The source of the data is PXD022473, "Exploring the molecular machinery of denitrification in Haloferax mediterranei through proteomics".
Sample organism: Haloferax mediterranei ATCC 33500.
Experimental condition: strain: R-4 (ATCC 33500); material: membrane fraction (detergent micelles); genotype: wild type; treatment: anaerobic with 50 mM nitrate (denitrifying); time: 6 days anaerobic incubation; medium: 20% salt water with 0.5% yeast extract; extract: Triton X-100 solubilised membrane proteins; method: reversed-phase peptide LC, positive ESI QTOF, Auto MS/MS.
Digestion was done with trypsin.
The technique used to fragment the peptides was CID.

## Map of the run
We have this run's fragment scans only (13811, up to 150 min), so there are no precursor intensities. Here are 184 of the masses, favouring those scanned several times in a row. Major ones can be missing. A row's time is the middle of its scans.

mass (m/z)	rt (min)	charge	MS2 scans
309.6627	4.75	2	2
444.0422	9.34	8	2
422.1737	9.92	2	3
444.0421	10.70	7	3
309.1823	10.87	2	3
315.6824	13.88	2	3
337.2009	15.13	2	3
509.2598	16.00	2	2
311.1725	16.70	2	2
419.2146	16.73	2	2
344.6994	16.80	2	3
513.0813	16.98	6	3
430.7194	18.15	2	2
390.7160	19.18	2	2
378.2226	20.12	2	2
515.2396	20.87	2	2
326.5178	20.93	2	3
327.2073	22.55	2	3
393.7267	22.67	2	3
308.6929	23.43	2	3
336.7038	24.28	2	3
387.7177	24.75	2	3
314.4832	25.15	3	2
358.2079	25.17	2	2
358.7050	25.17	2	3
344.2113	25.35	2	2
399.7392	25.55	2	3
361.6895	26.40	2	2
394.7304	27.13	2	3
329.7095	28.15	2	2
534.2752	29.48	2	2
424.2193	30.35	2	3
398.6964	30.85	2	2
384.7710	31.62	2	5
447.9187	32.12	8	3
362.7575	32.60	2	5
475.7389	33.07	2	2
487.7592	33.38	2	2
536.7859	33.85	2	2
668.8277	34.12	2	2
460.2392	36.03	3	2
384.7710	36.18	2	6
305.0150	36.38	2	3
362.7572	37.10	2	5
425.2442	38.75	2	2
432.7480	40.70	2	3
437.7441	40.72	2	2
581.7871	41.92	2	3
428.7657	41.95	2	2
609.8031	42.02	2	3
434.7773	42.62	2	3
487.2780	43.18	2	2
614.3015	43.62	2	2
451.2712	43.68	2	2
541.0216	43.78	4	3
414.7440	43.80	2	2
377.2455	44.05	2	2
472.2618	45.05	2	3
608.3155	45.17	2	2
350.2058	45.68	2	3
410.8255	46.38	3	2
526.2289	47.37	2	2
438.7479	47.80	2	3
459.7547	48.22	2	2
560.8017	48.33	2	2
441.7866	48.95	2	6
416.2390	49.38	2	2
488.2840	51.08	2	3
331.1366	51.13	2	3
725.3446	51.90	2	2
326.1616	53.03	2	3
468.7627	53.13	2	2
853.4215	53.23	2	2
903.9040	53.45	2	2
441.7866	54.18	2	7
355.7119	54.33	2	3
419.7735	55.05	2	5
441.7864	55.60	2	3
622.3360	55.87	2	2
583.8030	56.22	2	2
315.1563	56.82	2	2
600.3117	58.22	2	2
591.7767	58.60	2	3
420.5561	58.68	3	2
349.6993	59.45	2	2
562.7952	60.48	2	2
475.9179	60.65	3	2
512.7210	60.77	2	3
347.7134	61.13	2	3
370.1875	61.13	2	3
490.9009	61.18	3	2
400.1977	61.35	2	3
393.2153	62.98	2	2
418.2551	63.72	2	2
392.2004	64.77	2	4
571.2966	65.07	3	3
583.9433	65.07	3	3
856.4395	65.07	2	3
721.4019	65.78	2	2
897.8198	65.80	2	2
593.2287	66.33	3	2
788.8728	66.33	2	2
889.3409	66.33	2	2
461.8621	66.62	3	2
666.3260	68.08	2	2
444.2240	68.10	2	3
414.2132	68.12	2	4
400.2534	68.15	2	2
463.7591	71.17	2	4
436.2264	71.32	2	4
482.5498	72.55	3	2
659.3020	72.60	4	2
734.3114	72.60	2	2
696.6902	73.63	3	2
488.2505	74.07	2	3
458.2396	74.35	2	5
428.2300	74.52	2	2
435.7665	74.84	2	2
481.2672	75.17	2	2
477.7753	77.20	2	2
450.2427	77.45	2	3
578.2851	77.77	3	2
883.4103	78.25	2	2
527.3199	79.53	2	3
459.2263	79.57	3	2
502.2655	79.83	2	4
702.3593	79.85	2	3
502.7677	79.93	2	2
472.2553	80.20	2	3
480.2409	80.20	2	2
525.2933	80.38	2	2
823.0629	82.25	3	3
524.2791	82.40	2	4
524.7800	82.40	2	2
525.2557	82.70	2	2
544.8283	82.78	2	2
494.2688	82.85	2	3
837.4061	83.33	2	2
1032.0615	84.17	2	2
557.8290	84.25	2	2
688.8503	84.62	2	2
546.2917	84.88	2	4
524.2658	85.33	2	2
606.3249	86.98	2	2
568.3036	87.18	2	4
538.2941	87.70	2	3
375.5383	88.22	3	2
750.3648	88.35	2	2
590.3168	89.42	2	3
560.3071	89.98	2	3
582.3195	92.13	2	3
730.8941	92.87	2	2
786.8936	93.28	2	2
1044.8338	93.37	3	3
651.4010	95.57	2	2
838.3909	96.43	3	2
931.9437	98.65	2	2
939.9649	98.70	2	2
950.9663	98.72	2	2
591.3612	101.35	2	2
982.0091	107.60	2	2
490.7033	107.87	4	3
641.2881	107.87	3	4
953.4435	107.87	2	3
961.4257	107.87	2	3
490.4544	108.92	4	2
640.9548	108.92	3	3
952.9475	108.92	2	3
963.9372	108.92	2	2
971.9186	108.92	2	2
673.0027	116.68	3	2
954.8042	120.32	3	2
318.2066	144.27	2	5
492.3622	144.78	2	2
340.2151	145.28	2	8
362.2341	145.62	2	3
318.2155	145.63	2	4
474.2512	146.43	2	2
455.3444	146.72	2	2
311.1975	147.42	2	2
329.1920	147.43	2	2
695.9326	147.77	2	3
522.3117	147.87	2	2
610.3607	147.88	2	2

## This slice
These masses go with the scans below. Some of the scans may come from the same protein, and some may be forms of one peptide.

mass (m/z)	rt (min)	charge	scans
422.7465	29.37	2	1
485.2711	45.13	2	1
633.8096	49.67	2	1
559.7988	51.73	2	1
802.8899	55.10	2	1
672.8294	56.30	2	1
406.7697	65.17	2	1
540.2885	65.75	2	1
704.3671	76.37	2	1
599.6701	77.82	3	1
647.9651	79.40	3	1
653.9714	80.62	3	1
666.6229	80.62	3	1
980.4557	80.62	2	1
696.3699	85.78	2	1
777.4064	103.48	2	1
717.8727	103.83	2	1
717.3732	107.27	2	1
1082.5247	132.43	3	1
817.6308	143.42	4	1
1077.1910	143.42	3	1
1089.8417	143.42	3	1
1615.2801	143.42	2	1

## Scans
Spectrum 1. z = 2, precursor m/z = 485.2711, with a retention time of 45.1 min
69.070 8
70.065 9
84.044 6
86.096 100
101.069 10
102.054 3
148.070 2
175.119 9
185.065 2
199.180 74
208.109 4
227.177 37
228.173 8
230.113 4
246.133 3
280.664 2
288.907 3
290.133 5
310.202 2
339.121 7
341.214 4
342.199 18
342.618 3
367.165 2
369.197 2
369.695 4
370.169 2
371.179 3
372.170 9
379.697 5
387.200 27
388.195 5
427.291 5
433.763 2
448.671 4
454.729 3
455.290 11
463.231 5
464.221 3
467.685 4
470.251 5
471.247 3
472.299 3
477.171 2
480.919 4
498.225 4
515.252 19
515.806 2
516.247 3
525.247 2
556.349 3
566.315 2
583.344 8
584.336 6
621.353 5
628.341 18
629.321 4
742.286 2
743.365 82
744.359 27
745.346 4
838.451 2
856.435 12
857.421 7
Explained peaks: 175.119 = y1, 387.200 = y3, 515.252 = y4, 628.341 = y5, 743.365 = y6, 227.177 = b2, 342.199 = b3, 455.290 = b4, 583.344 = b5, 370.169 = y3-17, 498.225 = y4-17, 838.451 = y7-18, 566.315 = b5-17, 199.180 = a2, 427.291 = a4, 70.065 = imm P, 84.044 = imm Q-17, 86.096 = imm L/I, 101.069 = imm Q
Peptide: ILDLQPDR 98%
Source protein: Poly(3-hydroxyalkanoate) polymerase subunit PhaC (phaC, I3R9Z4)

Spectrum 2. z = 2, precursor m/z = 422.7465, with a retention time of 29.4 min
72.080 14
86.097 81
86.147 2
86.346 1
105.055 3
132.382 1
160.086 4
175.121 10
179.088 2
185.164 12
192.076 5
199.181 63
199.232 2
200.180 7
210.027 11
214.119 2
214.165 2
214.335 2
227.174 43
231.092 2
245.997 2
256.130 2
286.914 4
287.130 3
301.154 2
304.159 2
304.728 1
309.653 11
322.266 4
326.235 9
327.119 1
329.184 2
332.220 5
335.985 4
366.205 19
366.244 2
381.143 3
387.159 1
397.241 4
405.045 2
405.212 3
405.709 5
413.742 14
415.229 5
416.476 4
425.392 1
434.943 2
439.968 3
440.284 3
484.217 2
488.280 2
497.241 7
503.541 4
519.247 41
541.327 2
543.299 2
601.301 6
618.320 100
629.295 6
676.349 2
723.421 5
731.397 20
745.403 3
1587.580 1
Explained peaks: 175.121 = y1, 304.159 = y2, 405.212 = y3, 519.247 = y4, 618.320 = y5, 731.397 = y6, 366.205 = y6^2+, 227.174 = b2, 440.284 = b4, 541.327 = b5, 287.130 = y2-17, 601.301 = y5-17, 301.154 = y5-17^2+, 199.181 = a2, 413.742 = precursor-18^2+, 214.119 = internal-VN, 72.080 = imm V, 86.097 = imm L/I
Peptide: LLVNTER 99%
Source protein: PPOX class F420-dependent oxidoreductase (HFX_1172, I3R3S6)

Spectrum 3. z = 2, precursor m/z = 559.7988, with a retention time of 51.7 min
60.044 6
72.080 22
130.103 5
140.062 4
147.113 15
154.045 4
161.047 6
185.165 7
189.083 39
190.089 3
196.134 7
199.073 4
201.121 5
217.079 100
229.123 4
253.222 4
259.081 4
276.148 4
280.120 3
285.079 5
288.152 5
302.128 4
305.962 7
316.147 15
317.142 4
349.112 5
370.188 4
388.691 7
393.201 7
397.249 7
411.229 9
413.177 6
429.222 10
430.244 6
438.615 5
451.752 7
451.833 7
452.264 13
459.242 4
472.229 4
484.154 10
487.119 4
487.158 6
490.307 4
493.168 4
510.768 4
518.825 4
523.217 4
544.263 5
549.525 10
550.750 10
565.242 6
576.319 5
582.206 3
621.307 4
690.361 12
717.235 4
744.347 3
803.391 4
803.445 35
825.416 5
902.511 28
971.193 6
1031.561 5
Explained peaks: 147.113 = y1, 276.148 = y2, 690.361 = y6, 803.445 = y7, 902.511 = y8, 451.752 = y8^2+, 1031.561 = y9, 217.079 = b2, 316.147 = b3, 544.263 = b5, 199.073 = b2-18, 411.229 = b4-18, 825.416 = b8-18, 60.044 = a1, 189.083 = a2, 288.152 = a3, 201.121 = internal-SL, 72.080 = imm V
Peptide: SEVIDSLVEK 99%
Source protein: RecJ like exonuclease (HFX_1016, I3R3C4)

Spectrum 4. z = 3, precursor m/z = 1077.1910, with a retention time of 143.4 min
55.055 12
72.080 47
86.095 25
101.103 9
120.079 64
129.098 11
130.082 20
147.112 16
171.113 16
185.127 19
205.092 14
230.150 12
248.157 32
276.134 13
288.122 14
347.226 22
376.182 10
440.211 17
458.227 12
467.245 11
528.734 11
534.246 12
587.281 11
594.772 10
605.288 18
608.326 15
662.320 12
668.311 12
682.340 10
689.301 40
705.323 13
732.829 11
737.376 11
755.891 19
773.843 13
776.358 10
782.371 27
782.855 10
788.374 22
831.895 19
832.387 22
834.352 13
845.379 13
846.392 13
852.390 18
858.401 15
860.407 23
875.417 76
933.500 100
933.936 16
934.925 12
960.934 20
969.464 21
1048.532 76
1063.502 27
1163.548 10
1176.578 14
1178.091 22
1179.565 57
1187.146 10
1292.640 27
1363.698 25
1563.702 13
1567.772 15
Explained peaks: 147.112 = y1, 248.157 = y2, 347.226 = y3, 737.376 = y6, 933.500 = y8, 1048.532 = y9, 1179.565 = y10, 1292.640 = y11, 1363.698 = y12, 682.340 = y12^2+, 755.891 = y13^2+, 1567.772 = y14, 1178.091 = y21^2+, 171.113 = b2, 458.227 = b5, 605.288 = b6, 662.320 = b7, 776.358 = b8, 875.417 = b9, 1563.702 = b15, 230.150 = y2-18, 440.211 = b5-18, 587.281 = b6-18, 858.401 = b9-17, 185.127 = internal-AL, 276.134 = internal-AFG, 72.080 = imm V, 86.095 = imm L/I, 120.079 = imm F
Peptide: AVTDAFGNVPSEFLDVGFALMDPVENFVTK 99%
Source protein: Poly(3-hydroxyalkanoate) polymerase subunit PhaC (phaC, I3R9Z4)

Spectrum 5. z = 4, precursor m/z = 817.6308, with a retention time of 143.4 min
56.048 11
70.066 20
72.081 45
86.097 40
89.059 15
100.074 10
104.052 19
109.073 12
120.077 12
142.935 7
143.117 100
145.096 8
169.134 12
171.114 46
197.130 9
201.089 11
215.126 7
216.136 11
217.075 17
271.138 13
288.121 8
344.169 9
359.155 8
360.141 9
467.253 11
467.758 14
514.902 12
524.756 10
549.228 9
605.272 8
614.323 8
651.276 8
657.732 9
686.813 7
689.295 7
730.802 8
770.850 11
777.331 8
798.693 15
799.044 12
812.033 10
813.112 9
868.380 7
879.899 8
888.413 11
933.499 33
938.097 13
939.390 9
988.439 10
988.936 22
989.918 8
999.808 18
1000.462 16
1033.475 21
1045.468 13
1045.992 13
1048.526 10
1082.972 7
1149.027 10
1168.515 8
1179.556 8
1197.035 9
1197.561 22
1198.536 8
Explained peaks: 933.499 = y8, 467.253 = y8^2+, 1048.526 = y9, 524.756 = y9^2+, 1179.556 = y10, 1197.035 = y21^2+, 171.114 = b2, 143.117 = a2, 271.138 = internal-GNV, 70.066 = imm P, 72.081 = imm V, 86.097 = imm L/I, 104.052 = imm M, 120.077 = imm F
Peptide: AVTDAFGNVPSEFLDVGFALMDPVENFVTK, carrying a calcium ion in place of two protons (+37.947 Da) at an undetermined site 40%
Source protein: Poly(3-hydroxyalkanoate) polymerase subunit PhaC (phaC, I3R9Z4), if the peptide is right

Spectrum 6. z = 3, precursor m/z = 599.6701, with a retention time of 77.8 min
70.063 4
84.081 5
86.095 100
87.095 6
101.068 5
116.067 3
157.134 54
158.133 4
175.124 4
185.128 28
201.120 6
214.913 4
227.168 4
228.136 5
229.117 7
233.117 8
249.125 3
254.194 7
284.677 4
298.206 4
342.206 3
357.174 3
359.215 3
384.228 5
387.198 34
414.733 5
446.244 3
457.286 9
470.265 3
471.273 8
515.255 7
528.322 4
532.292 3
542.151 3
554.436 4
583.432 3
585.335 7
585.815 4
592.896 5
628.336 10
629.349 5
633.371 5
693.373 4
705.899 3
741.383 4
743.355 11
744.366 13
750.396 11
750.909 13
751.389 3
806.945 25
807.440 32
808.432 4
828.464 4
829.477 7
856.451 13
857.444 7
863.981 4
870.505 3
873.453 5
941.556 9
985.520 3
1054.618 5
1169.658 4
Against scan 1, this peptide measures about 827.46 Da heavier. Shared peaks include scan 1's y3, y4, y5 and y6. Moved by the same mass: that scan's b2 to 1054.618 (b9 here), b3 to 1169.658 (b10 here).
Explained peaks: 387.198 = y3, 515.255 = y4, 628.336 = y5, 743.355 = y6, 856.451 = y7, 693.373 = y11^2+, 750.396 = y12^2+, 806.945 = y13^2+, 185.128 = b2, 298.206 = b3, 284.677 = b5^2+, 828.464 = b7, 414.733 = b7^2+, 941.556 = b8, 471.273 = b8^2+, 1054.618 = b9, 1169.658 = b10, 585.335 = b10^2+, 705.899 = b12^2+, 249.125 = y4-18^2+, 741.383 = y12-18^2+, 633.371 = b11-17^2+, 157.134 = a2, 201.120 = internal-LD-28, 229.117 = internal-LD, 357.174 = internal-DLQ, 70.063 = imm P, 86.095 = imm L/I, 807.440 = y13^2+ iso1
Peptide: ALINRPYILDLQPDR 99%
Source protein: Poly(3-hydroxyalkanoate) polymerase subunit PhaC (phaC, I3R9Z4)

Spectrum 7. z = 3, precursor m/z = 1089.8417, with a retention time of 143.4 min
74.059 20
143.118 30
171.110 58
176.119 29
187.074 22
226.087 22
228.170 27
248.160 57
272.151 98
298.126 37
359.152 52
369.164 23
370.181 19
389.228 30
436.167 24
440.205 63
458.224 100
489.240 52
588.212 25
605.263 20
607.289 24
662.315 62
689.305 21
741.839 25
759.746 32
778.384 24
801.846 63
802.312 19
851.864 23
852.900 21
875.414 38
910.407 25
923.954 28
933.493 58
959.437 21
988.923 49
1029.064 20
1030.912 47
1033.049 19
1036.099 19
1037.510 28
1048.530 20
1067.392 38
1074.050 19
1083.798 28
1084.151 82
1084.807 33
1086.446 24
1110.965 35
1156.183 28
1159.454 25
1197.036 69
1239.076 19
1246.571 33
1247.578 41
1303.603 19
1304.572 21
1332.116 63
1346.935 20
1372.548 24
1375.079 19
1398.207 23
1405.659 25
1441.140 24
Explained peaks: 74.059 = y1^2+, 248.160 = y2, 933.493 = y8, 1048.530 = y9, 910.407 = y16^2+, 1197.036 = y21^2+, 1246.571 = y22^2+, 1303.603 = y23^2+, 1332.116 = y24^2+, 1405.659 = y25^2+, 1441.140 = y26^2+, 171.110 = b2, 458.224 = b5, 662.315 = b7, 875.414 = b9, 440.205 = b5-18, 143.118 = a2, 1084.151 = precursor-17^3+
Peptide: AVTDAFGNVPSEFLDVGFALMDPVENFVTK plus a calcium ion in place of two protons (+37.947 Da), site not determined 40%
Source protein: Poly(3-hydroxyalkanoate) polymerase subunit PhaC (phaC, I3R9Z4), if the peptide is right

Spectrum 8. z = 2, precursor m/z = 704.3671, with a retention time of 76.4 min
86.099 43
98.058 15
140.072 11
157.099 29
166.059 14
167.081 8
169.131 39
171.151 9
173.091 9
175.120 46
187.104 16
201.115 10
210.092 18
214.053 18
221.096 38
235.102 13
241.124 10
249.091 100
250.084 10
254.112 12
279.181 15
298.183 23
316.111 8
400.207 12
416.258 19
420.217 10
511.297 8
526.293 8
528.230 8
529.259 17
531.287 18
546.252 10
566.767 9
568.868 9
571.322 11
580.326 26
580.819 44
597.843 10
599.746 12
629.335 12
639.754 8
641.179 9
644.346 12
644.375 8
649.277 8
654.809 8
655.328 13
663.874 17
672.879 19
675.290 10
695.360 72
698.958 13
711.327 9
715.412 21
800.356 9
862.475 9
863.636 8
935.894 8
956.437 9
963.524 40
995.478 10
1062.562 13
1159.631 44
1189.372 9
Explained peaks: 175.120 = y1, 416.258 = y3, 531.287 = y4, 644.375 = y5, 715.412 = y6, 862.475 = y7, 963.524 = y8, 1159.631 = y10, 580.326 = y10^2+, 249.091 = b2, 546.252 = b5, 571.322 = y10-18^2+, 221.096 = a2, 695.360 = precursor-18^2+, 86.099 = imm L/I
Peptide: M(+15.99)TPVTFALDLQR 99%
Source protein: Poly(3-hydroxyalkanoate) polymerase subunit PhaC (phaC, I3R9Z4)

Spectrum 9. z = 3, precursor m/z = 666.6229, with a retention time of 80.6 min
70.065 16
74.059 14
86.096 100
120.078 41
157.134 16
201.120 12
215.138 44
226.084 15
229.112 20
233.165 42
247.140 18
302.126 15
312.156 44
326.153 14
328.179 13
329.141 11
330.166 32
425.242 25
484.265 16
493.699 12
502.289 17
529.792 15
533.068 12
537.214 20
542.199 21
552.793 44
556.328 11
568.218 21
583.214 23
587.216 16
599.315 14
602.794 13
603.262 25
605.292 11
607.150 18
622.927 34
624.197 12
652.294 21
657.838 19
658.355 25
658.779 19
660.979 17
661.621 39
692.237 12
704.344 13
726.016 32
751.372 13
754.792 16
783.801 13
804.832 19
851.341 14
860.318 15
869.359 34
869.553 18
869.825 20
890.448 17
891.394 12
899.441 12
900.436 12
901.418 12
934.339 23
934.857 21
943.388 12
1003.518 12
Explained peaks: 652.294 = y5, 751.372 = y6, 804.832 = y13^2+, 869.359 = y14^2+, 233.165 = a2, 86.096 = imm L/I, 120.078 = imm F
Peptide: LFENVENESFVENFSR and a calcium ion in place of two protons (+37.947 Da), position not fixed by the fragments 25%
Source protein: Poly(3-hydroxyalkanoate) polymerase subunit PhaC (phaC, I3R9Z4), if the peptide is right

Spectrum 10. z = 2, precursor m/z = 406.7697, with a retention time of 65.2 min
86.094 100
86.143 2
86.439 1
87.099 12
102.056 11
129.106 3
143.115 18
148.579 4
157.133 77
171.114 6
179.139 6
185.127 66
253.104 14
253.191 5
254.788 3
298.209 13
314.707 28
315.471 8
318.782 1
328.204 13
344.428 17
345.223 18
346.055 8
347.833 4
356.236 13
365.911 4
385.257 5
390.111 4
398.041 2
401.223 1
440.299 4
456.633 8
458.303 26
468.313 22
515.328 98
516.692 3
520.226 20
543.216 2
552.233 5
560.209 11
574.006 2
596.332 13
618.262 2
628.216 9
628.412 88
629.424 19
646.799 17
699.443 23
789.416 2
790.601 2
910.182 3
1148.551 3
Explained peaks: 345.223 = y3, 458.303 = y4, 515.328 = y5, 628.412 = y6, 314.707 = y6^2+, 699.443 = y7, 185.127 = b2, 298.209 = b3, 468.313 = b5, 157.133 = a2, 86.094 = imm L/I, 87.099 = imm L/I iso1
Peptide: LAIGLGLR 99%
Source protein: Calcium/sodium antiporter (cacA, I3R2D6)

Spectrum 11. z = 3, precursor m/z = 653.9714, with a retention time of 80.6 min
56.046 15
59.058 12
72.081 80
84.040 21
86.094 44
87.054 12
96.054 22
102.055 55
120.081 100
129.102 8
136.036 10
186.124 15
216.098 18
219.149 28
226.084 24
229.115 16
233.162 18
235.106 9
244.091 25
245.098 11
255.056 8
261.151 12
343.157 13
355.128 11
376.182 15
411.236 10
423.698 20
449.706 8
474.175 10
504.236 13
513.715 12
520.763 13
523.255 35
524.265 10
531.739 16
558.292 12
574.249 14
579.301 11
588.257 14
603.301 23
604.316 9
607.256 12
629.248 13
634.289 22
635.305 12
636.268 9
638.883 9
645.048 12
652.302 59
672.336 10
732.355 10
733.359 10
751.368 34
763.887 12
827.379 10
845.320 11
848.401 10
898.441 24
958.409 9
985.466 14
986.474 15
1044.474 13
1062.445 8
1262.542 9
Explained peaks: 523.255 = y4, 652.302 = y5, 751.368 = y6, 376.182 = y6^2+, 898.441 = y7, 985.466 = y8, 504.236 = b4, 603.301 = b5, 732.355 = b6, 1062.445 = b9, 634.289 = y5-18, 733.359 = y6-18, 958.409 = b8-17, 1044.474 = b9-18, 233.162 = a2, 216.098 = internal-EN-28, 229.115 = internal-VE, 235.106 = internal-SF, 244.091 = internal-EN, 343.157 = internal-ENV, 72.081 = imm V, 86.094 = imm L/I, 87.054 = imm N, 102.055 = imm E, 120.081 = imm F, 986.474 = y8 iso1
Peptide: LFENVENESFVENFSR 90%
Source protein: Poly(3-hydroxyalkanoate) polymerase subunit PhaC (phaC, I3R9Z4)

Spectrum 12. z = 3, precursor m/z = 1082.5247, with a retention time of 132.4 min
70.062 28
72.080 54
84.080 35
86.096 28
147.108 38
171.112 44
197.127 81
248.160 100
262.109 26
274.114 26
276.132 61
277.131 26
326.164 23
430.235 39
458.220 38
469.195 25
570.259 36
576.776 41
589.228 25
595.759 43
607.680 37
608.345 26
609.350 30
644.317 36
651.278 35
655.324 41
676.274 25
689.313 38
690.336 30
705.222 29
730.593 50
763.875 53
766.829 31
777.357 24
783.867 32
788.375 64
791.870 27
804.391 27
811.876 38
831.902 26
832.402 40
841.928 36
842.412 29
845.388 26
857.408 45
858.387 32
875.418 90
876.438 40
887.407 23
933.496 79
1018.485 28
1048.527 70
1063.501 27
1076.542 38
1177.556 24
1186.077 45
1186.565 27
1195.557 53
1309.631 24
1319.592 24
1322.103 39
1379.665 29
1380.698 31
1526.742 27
Against scan 4, this peptide measures about 16.00 Da heavier. Recurring here: that scan's b2, b5, b9, y2, y8 and y9. Shifted by that mass, divided by the ion's charge: scan 4's y10 to 1195.557, y12^2+ to 690.336, y13^2+ to 763.875, y21^2+ to 1186.077.
Explained peaks: 248.160 = y2, 608.345 = y5, 933.496 = y8, 1048.527 = y9, 1195.557 = y10, 1379.665 = y12, 690.336 = y12^2+, 1526.742 = y13, 763.875 = y13^2+, 841.928 = y15^2+, 1186.077 = y21^2+, 171.112 = b2, 458.220 = b5, 875.418 = b9, 1177.556 = y10-18, 783.867 = y14-17^2+, 644.317 = b7-18, 857.408 = b9-18, 858.387 = b9-17, 1076.542 = precursor-18^3+, 197.127 = internal-VP, 276.132 = internal-AFG, 689.313 = internal-PSEFLD, 70.062 = imm P, 72.080 = imm V, 84.080 = imm K-17, 86.096 = imm L/I
Peptide: AVTDAFGNVPSEFLDVGFALM(+15.99)DPVENFVTK 90%
Source protein: Poly(3-hydroxyalkanoate) polymerase subunit PhaC (phaC, I3R9Z4)

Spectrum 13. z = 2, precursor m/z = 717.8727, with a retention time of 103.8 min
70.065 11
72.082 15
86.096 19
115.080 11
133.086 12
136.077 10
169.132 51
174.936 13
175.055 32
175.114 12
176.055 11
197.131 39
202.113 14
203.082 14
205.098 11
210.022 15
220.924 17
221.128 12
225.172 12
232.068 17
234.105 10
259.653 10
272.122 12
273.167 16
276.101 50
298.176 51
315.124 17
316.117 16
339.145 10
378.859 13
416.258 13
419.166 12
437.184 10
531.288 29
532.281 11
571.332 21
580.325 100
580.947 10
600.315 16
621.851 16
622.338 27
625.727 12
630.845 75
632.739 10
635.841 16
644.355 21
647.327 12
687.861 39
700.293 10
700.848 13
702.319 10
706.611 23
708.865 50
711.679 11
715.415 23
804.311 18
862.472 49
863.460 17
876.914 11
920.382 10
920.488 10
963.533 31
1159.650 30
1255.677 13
Compared with scan 8, the neutral mass is about 27.01 Da heavier. The peaks in common include that scan's y3, y4, y6, y7, y8, y10 and y10^2+. Shifted by that mass: scan 8's b2 to 276.101.
Explained peaks: 416.258 = y3, 531.288 = y4, 715.415 = y6, 862.472 = y7, 963.533 = y8, 1159.650 = y10, 580.325 = y10^2+, 630.845 = y11^2+, 175.055 = b1, 276.101 = b2, 571.332 = y10-18^2+, 621.851 = y11-18^2+, 622.338 = y11-17^2+, 702.319 = b6-18, 708.865 = precursor-18^2+, 298.176 = internal-TPV, 70.065 = imm P, 72.082 = imm V, 86.096 = imm L/I
Peptide: (+43.01)-MTPVTFALDLQR 85%
Source protein: Poly(3-hydroxyalkanoate) polymerase subunit PhaC (phaC, I3R9Z4)

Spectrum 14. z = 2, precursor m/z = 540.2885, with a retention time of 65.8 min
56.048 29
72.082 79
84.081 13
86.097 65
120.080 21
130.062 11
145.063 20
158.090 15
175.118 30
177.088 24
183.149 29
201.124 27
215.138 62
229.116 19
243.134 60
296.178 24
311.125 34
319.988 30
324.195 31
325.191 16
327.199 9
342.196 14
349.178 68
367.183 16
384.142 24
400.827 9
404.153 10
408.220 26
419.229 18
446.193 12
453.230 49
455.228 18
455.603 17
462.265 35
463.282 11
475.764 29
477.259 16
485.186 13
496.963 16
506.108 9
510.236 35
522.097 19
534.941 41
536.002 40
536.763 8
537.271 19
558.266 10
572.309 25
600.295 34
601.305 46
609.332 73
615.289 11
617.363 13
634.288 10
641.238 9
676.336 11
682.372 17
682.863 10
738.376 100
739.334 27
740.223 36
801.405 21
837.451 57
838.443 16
Explained peaks: 175.118 = y1, 349.178 = y3, 462.265 = y4, 609.332 = y5, 738.376 = y6, 837.451 = y7, 419.229 = y7^2+, 475.764 = y8^2+, 243.134 = b2, 342.196 = b3, 158.090 = y1-17, 324.195 = b3-18, 453.230 = b4-18, 600.295 = b5-18, 215.138 = a2, 201.124 = internal-LS, 229.116 = internal-VE, 72.082 = imm V, 86.097 = imm L/I, 120.080 = imm F
Peptide: ELVEFLSSR 99%
Source protein: RecJ like exonuclease (HFX_1016, I3R3C4)

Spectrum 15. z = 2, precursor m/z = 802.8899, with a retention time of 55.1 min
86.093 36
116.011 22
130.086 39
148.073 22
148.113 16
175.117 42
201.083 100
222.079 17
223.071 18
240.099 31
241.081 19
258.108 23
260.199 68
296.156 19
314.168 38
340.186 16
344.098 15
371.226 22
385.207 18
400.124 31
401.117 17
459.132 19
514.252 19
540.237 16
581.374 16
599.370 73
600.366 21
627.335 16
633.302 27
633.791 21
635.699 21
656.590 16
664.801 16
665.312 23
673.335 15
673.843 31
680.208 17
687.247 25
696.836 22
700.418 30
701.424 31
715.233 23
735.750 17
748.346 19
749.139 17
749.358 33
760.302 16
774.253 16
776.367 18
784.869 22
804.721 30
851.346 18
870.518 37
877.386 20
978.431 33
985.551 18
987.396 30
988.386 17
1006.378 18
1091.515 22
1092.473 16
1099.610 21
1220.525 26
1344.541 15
Explained peaks: 175.117 = y1, 748.346 = y6, 877.386 = y7, 978.431 = y8, 1091.515 = y9, 201.083 = b2, 314.168 = b3, 385.207 = b4, 514.252 = b5, 627.335 = b6, 296.156 = b3-18, 86.093 = imm L/I
Peptide: EALAELTEDETVER 90%
Source protein: Transcriptional regulator (HFX_1760, I3R5F5)

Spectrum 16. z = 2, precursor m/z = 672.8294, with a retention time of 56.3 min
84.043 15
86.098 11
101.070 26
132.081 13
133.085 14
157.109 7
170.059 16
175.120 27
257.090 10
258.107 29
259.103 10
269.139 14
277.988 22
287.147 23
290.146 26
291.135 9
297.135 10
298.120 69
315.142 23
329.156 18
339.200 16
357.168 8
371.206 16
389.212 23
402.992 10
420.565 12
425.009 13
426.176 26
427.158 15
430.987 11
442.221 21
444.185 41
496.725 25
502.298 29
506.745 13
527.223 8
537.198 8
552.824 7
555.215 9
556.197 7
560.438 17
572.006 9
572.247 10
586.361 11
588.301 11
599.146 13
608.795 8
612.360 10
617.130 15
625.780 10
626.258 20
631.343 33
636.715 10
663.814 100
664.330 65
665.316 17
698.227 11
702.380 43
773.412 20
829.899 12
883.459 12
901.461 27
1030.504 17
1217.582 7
Explained peaks: 175.120 = y1, 290.146 = y2, 389.212 = y3, 502.298 = y4, 631.343 = y5, 702.380 = y6, 773.412 = y7, 901.461 = y8, 1030.504 = y9, 608.795 = y10^2+, 315.142 = b2, 444.185 = b3, 572.247 = b4, 157.109 = y1-18, 371.206 = y3-18, 883.459 = y8-18, 297.135 = b2-18, 298.120 = b2-17, 426.176 = b3-18, 427.158 = b3-17, 555.215 = b4-17, 626.258 = b5-17, 101.070 = a1, 287.147 = a2, 663.814 = precursor-18^2+, 664.330 = precursor-17^2+, 258.107 = internal-EQ, 84.043 = imm E-18, 86.098 = imm L/I
Peptide: QWEQAAELVDR 99%
Source protein: Poly(3-hydroxyalkanoate) polymerase subunit PhaC (phaC, I3R9Z4)

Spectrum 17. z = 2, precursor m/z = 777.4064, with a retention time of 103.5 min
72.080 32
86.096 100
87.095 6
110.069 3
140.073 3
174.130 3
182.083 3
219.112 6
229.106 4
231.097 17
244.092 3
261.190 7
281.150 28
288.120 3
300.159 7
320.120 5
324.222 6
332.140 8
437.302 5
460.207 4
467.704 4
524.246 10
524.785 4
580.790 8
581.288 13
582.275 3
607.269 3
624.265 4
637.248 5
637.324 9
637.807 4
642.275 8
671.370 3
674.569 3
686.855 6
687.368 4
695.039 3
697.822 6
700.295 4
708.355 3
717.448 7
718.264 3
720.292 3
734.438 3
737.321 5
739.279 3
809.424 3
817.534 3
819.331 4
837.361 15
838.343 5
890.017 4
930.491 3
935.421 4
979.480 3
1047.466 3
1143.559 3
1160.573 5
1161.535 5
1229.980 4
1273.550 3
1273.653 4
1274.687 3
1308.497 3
Explained peaks: 182.083 = y1, 281.150 = y2, 717.448 = y6, 231.097 = b2, 332.140 = b3, 460.207 = b4, 837.361 = b7, 1160.573 = b10, 1273.653 = b11, 720.292 = b6-18, 1143.559 = b10-17, 72.080 = imm V, 86.096 = imm L/I
Peptide: TETQYDVPILIVY 99%
Source protein: Poly(3-hydroxyalkanoate) polymerase subunit PhaC (phaC, I3R9Z4)

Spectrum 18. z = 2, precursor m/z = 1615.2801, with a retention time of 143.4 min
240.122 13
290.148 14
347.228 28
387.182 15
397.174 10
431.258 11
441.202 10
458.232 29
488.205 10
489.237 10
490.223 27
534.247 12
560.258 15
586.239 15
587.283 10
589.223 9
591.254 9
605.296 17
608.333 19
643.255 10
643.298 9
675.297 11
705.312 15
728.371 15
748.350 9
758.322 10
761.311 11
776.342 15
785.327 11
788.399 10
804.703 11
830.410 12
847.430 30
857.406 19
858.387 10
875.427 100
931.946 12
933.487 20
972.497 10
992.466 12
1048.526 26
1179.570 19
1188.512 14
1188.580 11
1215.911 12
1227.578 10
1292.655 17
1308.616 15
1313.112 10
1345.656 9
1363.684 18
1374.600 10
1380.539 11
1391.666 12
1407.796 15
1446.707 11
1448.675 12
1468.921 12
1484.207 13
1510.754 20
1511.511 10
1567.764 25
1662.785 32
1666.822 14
Same neutral mass as scan 4, in a different charge state and at about the same time. The peaks in common include scan 4's b9, y3, y8, y9, y10, y11, y12 and y14.
Explained peaks: 347.228 = y3, 608.333 = y5, 933.487 = y8, 1048.526 = y9, 1179.570 = y10, 1292.655 = y11, 1363.684 = y12, 1510.754 = y13, 1567.764 = y14, 1666.822 = y15, 387.182 = b4, 458.232 = b5, 605.296 = b6, 776.342 = b8, 875.427 = b9, 972.497 = b10, 1662.785 = b16, 1345.656 = y12-18, 587.283 = b6-18, 857.406 = b9-18, 858.387 = b9-17, 847.430 = a9
Peptide: AVTDAFGNVPSEFLDVGFALMDPVENFVTK 99%
Source protein: Poly(3-hydroxyalkanoate) polymerase subunit PhaC (phaC, I3R9Z4)

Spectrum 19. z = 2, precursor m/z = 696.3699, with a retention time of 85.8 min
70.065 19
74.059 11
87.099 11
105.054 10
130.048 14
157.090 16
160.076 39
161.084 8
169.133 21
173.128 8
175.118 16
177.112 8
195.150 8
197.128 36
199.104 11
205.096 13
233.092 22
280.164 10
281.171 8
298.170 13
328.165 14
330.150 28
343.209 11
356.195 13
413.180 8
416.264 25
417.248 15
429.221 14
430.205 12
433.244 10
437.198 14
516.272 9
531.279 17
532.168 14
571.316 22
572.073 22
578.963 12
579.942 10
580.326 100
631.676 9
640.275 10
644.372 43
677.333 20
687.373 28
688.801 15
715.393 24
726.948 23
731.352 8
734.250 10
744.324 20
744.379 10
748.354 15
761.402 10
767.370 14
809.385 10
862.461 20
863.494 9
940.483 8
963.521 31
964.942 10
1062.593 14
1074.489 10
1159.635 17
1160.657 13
Relative to scan 8, this peptide measures about 15.99 Da lighter. The peaks in common include that scan's y1, y3, y4, y5, y7, y8, y10 and y10^2+. Moved by the same mass: scan 8's b2 to 233.092.
Explained peaks: 175.118 = y1, 416.264 = y3, 531.279 = y4, 644.372 = y5, 862.461 = y7, 963.521 = y8, 1062.593 = y9, 1159.635 = y10, 580.326 = y10^2+, 233.092 = b2, 330.150 = b3, 429.221 = b4, 677.333 = b6, 571.316 = y10-18^2+, 687.373 = precursor-18^2+, 169.133 = internal-PV-28, 197.128 = internal-PV, 433.244 = internal-TFAL, 70.065 = imm P, 74.059 = imm T
Peptide: MTPVTFALDLQR 99%
Source protein: Poly(3-hydroxyalkanoate) polymerase subunit PhaC (phaC, I3R9Z4)

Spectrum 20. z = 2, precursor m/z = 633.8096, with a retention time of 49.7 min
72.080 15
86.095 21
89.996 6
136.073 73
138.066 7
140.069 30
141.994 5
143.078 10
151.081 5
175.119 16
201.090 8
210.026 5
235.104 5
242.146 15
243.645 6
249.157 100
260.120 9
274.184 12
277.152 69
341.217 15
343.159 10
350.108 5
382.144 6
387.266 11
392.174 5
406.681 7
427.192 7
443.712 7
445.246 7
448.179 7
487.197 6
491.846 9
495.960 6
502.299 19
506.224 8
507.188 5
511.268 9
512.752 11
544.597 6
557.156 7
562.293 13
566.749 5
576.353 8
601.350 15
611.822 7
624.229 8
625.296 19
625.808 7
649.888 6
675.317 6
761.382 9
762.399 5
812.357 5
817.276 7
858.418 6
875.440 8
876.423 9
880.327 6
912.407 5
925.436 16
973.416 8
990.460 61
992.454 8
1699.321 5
Explained peaks: 175.119 = y1, 274.184 = y2, 387.266 = y3, 502.299 = y4, 761.382 = y6, 875.440 = y7, 990.460 = y8, 277.152 = b2, 392.174 = b3, 506.224 = b4, 880.327 = b7, 858.418 = y7-17, 973.416 = y8-17, 249.157 = a2, 625.296 = precursor-17^2+, 343.159 = internal-IDN, 72.080 = imm V, 86.095 = imm L/I, 136.073 = imm Y
Peptide: YIDNC(+57.02)VDIVR 99%
Source protein: Poly(3-hydroxyalkanoate) polymerase subunit PhaC (phaC, I3R9Z4)

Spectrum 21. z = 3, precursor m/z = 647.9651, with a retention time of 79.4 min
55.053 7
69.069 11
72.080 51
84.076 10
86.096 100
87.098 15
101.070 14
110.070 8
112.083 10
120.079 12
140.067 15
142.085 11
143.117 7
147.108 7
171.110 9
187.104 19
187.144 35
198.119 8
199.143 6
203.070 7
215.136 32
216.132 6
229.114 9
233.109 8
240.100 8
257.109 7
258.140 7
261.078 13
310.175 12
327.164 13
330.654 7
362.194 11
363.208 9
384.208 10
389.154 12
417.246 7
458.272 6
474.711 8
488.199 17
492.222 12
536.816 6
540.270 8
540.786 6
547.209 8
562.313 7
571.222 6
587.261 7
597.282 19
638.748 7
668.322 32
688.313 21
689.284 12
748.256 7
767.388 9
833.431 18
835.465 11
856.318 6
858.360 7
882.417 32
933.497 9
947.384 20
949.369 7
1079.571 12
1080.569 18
Explained peaks: 310.175 = y2, 540.270 = y4, 597.282 = y5, 668.322 = y6, 767.388 = y7, 384.208 = y7^2+, 882.417 = y8, 389.154 = b3, 688.313 = b5, 947.384 = b8, 72.080 = imm V, 86.096 = imm L/I, 101.070 = imm Q, 87.098 = imm L/I iso1
Peptide: MEQWLSDGIDVAGETYK 99%
Source protein: Poly(3-hydroxyalkanoate) polymerase subunit PhaC (phaC, I3R9Z4)

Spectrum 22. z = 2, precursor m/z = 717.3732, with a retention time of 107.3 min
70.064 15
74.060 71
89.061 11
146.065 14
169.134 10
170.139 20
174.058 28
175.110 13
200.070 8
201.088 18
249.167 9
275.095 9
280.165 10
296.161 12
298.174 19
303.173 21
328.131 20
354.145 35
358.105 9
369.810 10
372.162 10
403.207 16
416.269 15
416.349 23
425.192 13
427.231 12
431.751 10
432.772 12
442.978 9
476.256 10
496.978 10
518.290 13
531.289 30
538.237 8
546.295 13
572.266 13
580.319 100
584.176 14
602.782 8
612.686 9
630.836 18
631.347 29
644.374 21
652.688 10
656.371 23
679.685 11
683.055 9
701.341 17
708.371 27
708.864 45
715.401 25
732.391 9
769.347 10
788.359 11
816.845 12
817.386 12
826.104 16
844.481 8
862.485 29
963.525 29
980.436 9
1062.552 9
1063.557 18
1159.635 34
Compared with scan 19, the neutral mass is about 42.01 Da heavier. Shared peaks include scan 19's y3, y4, y5, y8, y10 and y10^2+. Shifted by that mass: scan 19's b3 to 372.162.
Explained peaks: 303.173 = y2, 416.269 = y3, 531.289 = y4, 644.374 = y5, 715.401 = y6, 862.485 = y7, 431.751 = y7^2+, 963.525 = y8, 1159.635 = y10, 580.319 = y10^2+, 174.058 = b1, 372.162 = b3, 572.266 = b5, 844.481 = y7-18, 354.145 = b3-18, 701.341 = b6-18, 146.065 = a1, 708.371 = precursor-18^2+, 708.864 = precursor-17^2+, 280.165 = internal-TPV-18, 298.174 = internal-TPV, 70.064 = imm P, 74.060 = imm T
Peptide: (+42.01)-MTPVTFALDLQR 99%
Source protein: Poly(3-hydroxyalkanoate) polymerase subunit PhaC (phaC, I3R9Z4)

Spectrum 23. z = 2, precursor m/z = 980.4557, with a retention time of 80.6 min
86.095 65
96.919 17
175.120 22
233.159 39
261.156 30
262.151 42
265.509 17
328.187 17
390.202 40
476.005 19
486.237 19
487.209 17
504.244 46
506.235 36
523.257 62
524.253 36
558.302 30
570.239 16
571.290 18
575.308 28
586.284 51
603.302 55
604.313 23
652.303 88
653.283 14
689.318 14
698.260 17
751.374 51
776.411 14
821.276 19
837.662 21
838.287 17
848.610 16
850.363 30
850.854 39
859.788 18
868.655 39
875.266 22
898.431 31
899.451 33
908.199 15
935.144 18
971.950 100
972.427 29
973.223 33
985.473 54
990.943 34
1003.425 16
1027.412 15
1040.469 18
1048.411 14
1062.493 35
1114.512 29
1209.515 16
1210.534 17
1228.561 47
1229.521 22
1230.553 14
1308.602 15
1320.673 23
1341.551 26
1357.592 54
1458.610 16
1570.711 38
The same neutral mass as scan 11, at another charge and at about the same time. Recurring here: that scan's b4, b5, y4, y5, y6, y7 and y8.
Explained peaks: 175.120 = y1, 262.151 = y2, 523.257 = y4, 652.303 = y5, 751.374 = y6, 898.431 = y7, 985.473 = y8, 1114.512 = y9, 1228.561 = y10, 1357.592 = y11, 1570.711 = y13, 261.156 = b2, 390.202 = b3, 504.244 = b4, 603.302 = b5, 1062.493 = b9, 1308.602 = b11, 506.235 = y4-17, 1210.534 = y10-18, 486.237 = b4-18, 586.284 = b5-17, 971.950 = precursor-17^2+, 86.095 = imm L/I
Peptide: LFENVENESFVENFSR 99%
Source protein: Poly(3-hydroxyalkanoate) polymerase subunit PhaC (phaC, I3R9Z4)

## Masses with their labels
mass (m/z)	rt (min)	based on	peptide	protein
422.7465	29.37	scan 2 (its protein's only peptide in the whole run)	LLVNTER	PPOX class F420-dependent oxidoreductase (I3R3S6) (rests on one peptide)
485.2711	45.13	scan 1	ILDLQPDR	phaC
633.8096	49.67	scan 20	YIDNC(+57.02)VDIVR	phaC
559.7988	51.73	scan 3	SEVIDSLVEK	RecJ like exonuclease (I3R3C4)
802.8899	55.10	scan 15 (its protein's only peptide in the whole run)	EALAELTEDETVER	Transcriptional regulator (I3R5F5) (rests on one peptide)
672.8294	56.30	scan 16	QWEQAAELVDR	phaC
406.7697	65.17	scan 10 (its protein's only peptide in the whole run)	LAIGLGLR	cacA (rests on one peptide)
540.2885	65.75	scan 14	ELVEFLSSR	RecJ like exonuclease (I3R3C4)
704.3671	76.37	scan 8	M(+15.99)TPVTFALDLQR	phaC
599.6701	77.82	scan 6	ALINRPYILDLQPDR	phaC
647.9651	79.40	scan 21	MEQWLSDGIDVAGETYK	phaC
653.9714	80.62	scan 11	LFENVENESFVENFSR	phaC
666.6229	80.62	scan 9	LFENVENESFVENFSR plus a calcium ion in place of two protons (+37.947 Da), site not determined (only a guess)	phaC, if the peptide is right
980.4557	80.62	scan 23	LFENVENESFVENFSR	phaC
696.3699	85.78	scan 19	MTPVTFALDLQR	phaC
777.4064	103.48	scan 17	TETQYDVPILIVY	phaC
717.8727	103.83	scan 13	(+43.01)-MTPVTFALDLQR	phaC
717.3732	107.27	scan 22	(+42.01)-MTPVTFALDLQR	phaC
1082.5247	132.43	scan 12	AVTDAFGNVPSEFLDVGFALM(+15.99)DPVENFVTK	phaC
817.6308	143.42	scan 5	AVTDAFGNVPSEFLDVGFALMDPVENFVTK with a calcium ion in place of two protons (+37.947 Da); the site is not settled (only a guess)	phaC, if the peptide is right
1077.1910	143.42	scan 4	AVTDAFGNVPSEFLDVGFALMDPVENFVTK	phaC
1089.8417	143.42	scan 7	AVTDAFGNVPSEFLDVGFALMDPVENFVTK + a calcium ion in place of two protons (+37.947 Da) (site open) (only a guess)	phaC, if the peptide is right
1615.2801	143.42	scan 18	AVTDAFGNVPSEFLDVGFALMDPVENFVTK	phaC

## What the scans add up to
- Scans 1, 4, 6, 8, 11, 12, 13, 16, 17, 18, 19, 20, 21, 22 and 23: 9 peptides of Poly(3-hydroxyalkanoate) polymerase subunit PhaC (phaC, I3R9Z4). These scans cover residues 1-12, 14-24, 63-90, 127-136, 199-228 and 232-264 of its 492 residues. Scans 5, 7 and 9 may belong here too.
- Scans 3 and 14: 2 peptides of RecJ like exonuclease (HFX_1016, I3R3C4). These scans cover residues 483-491 and 610-619 of its 633 residues.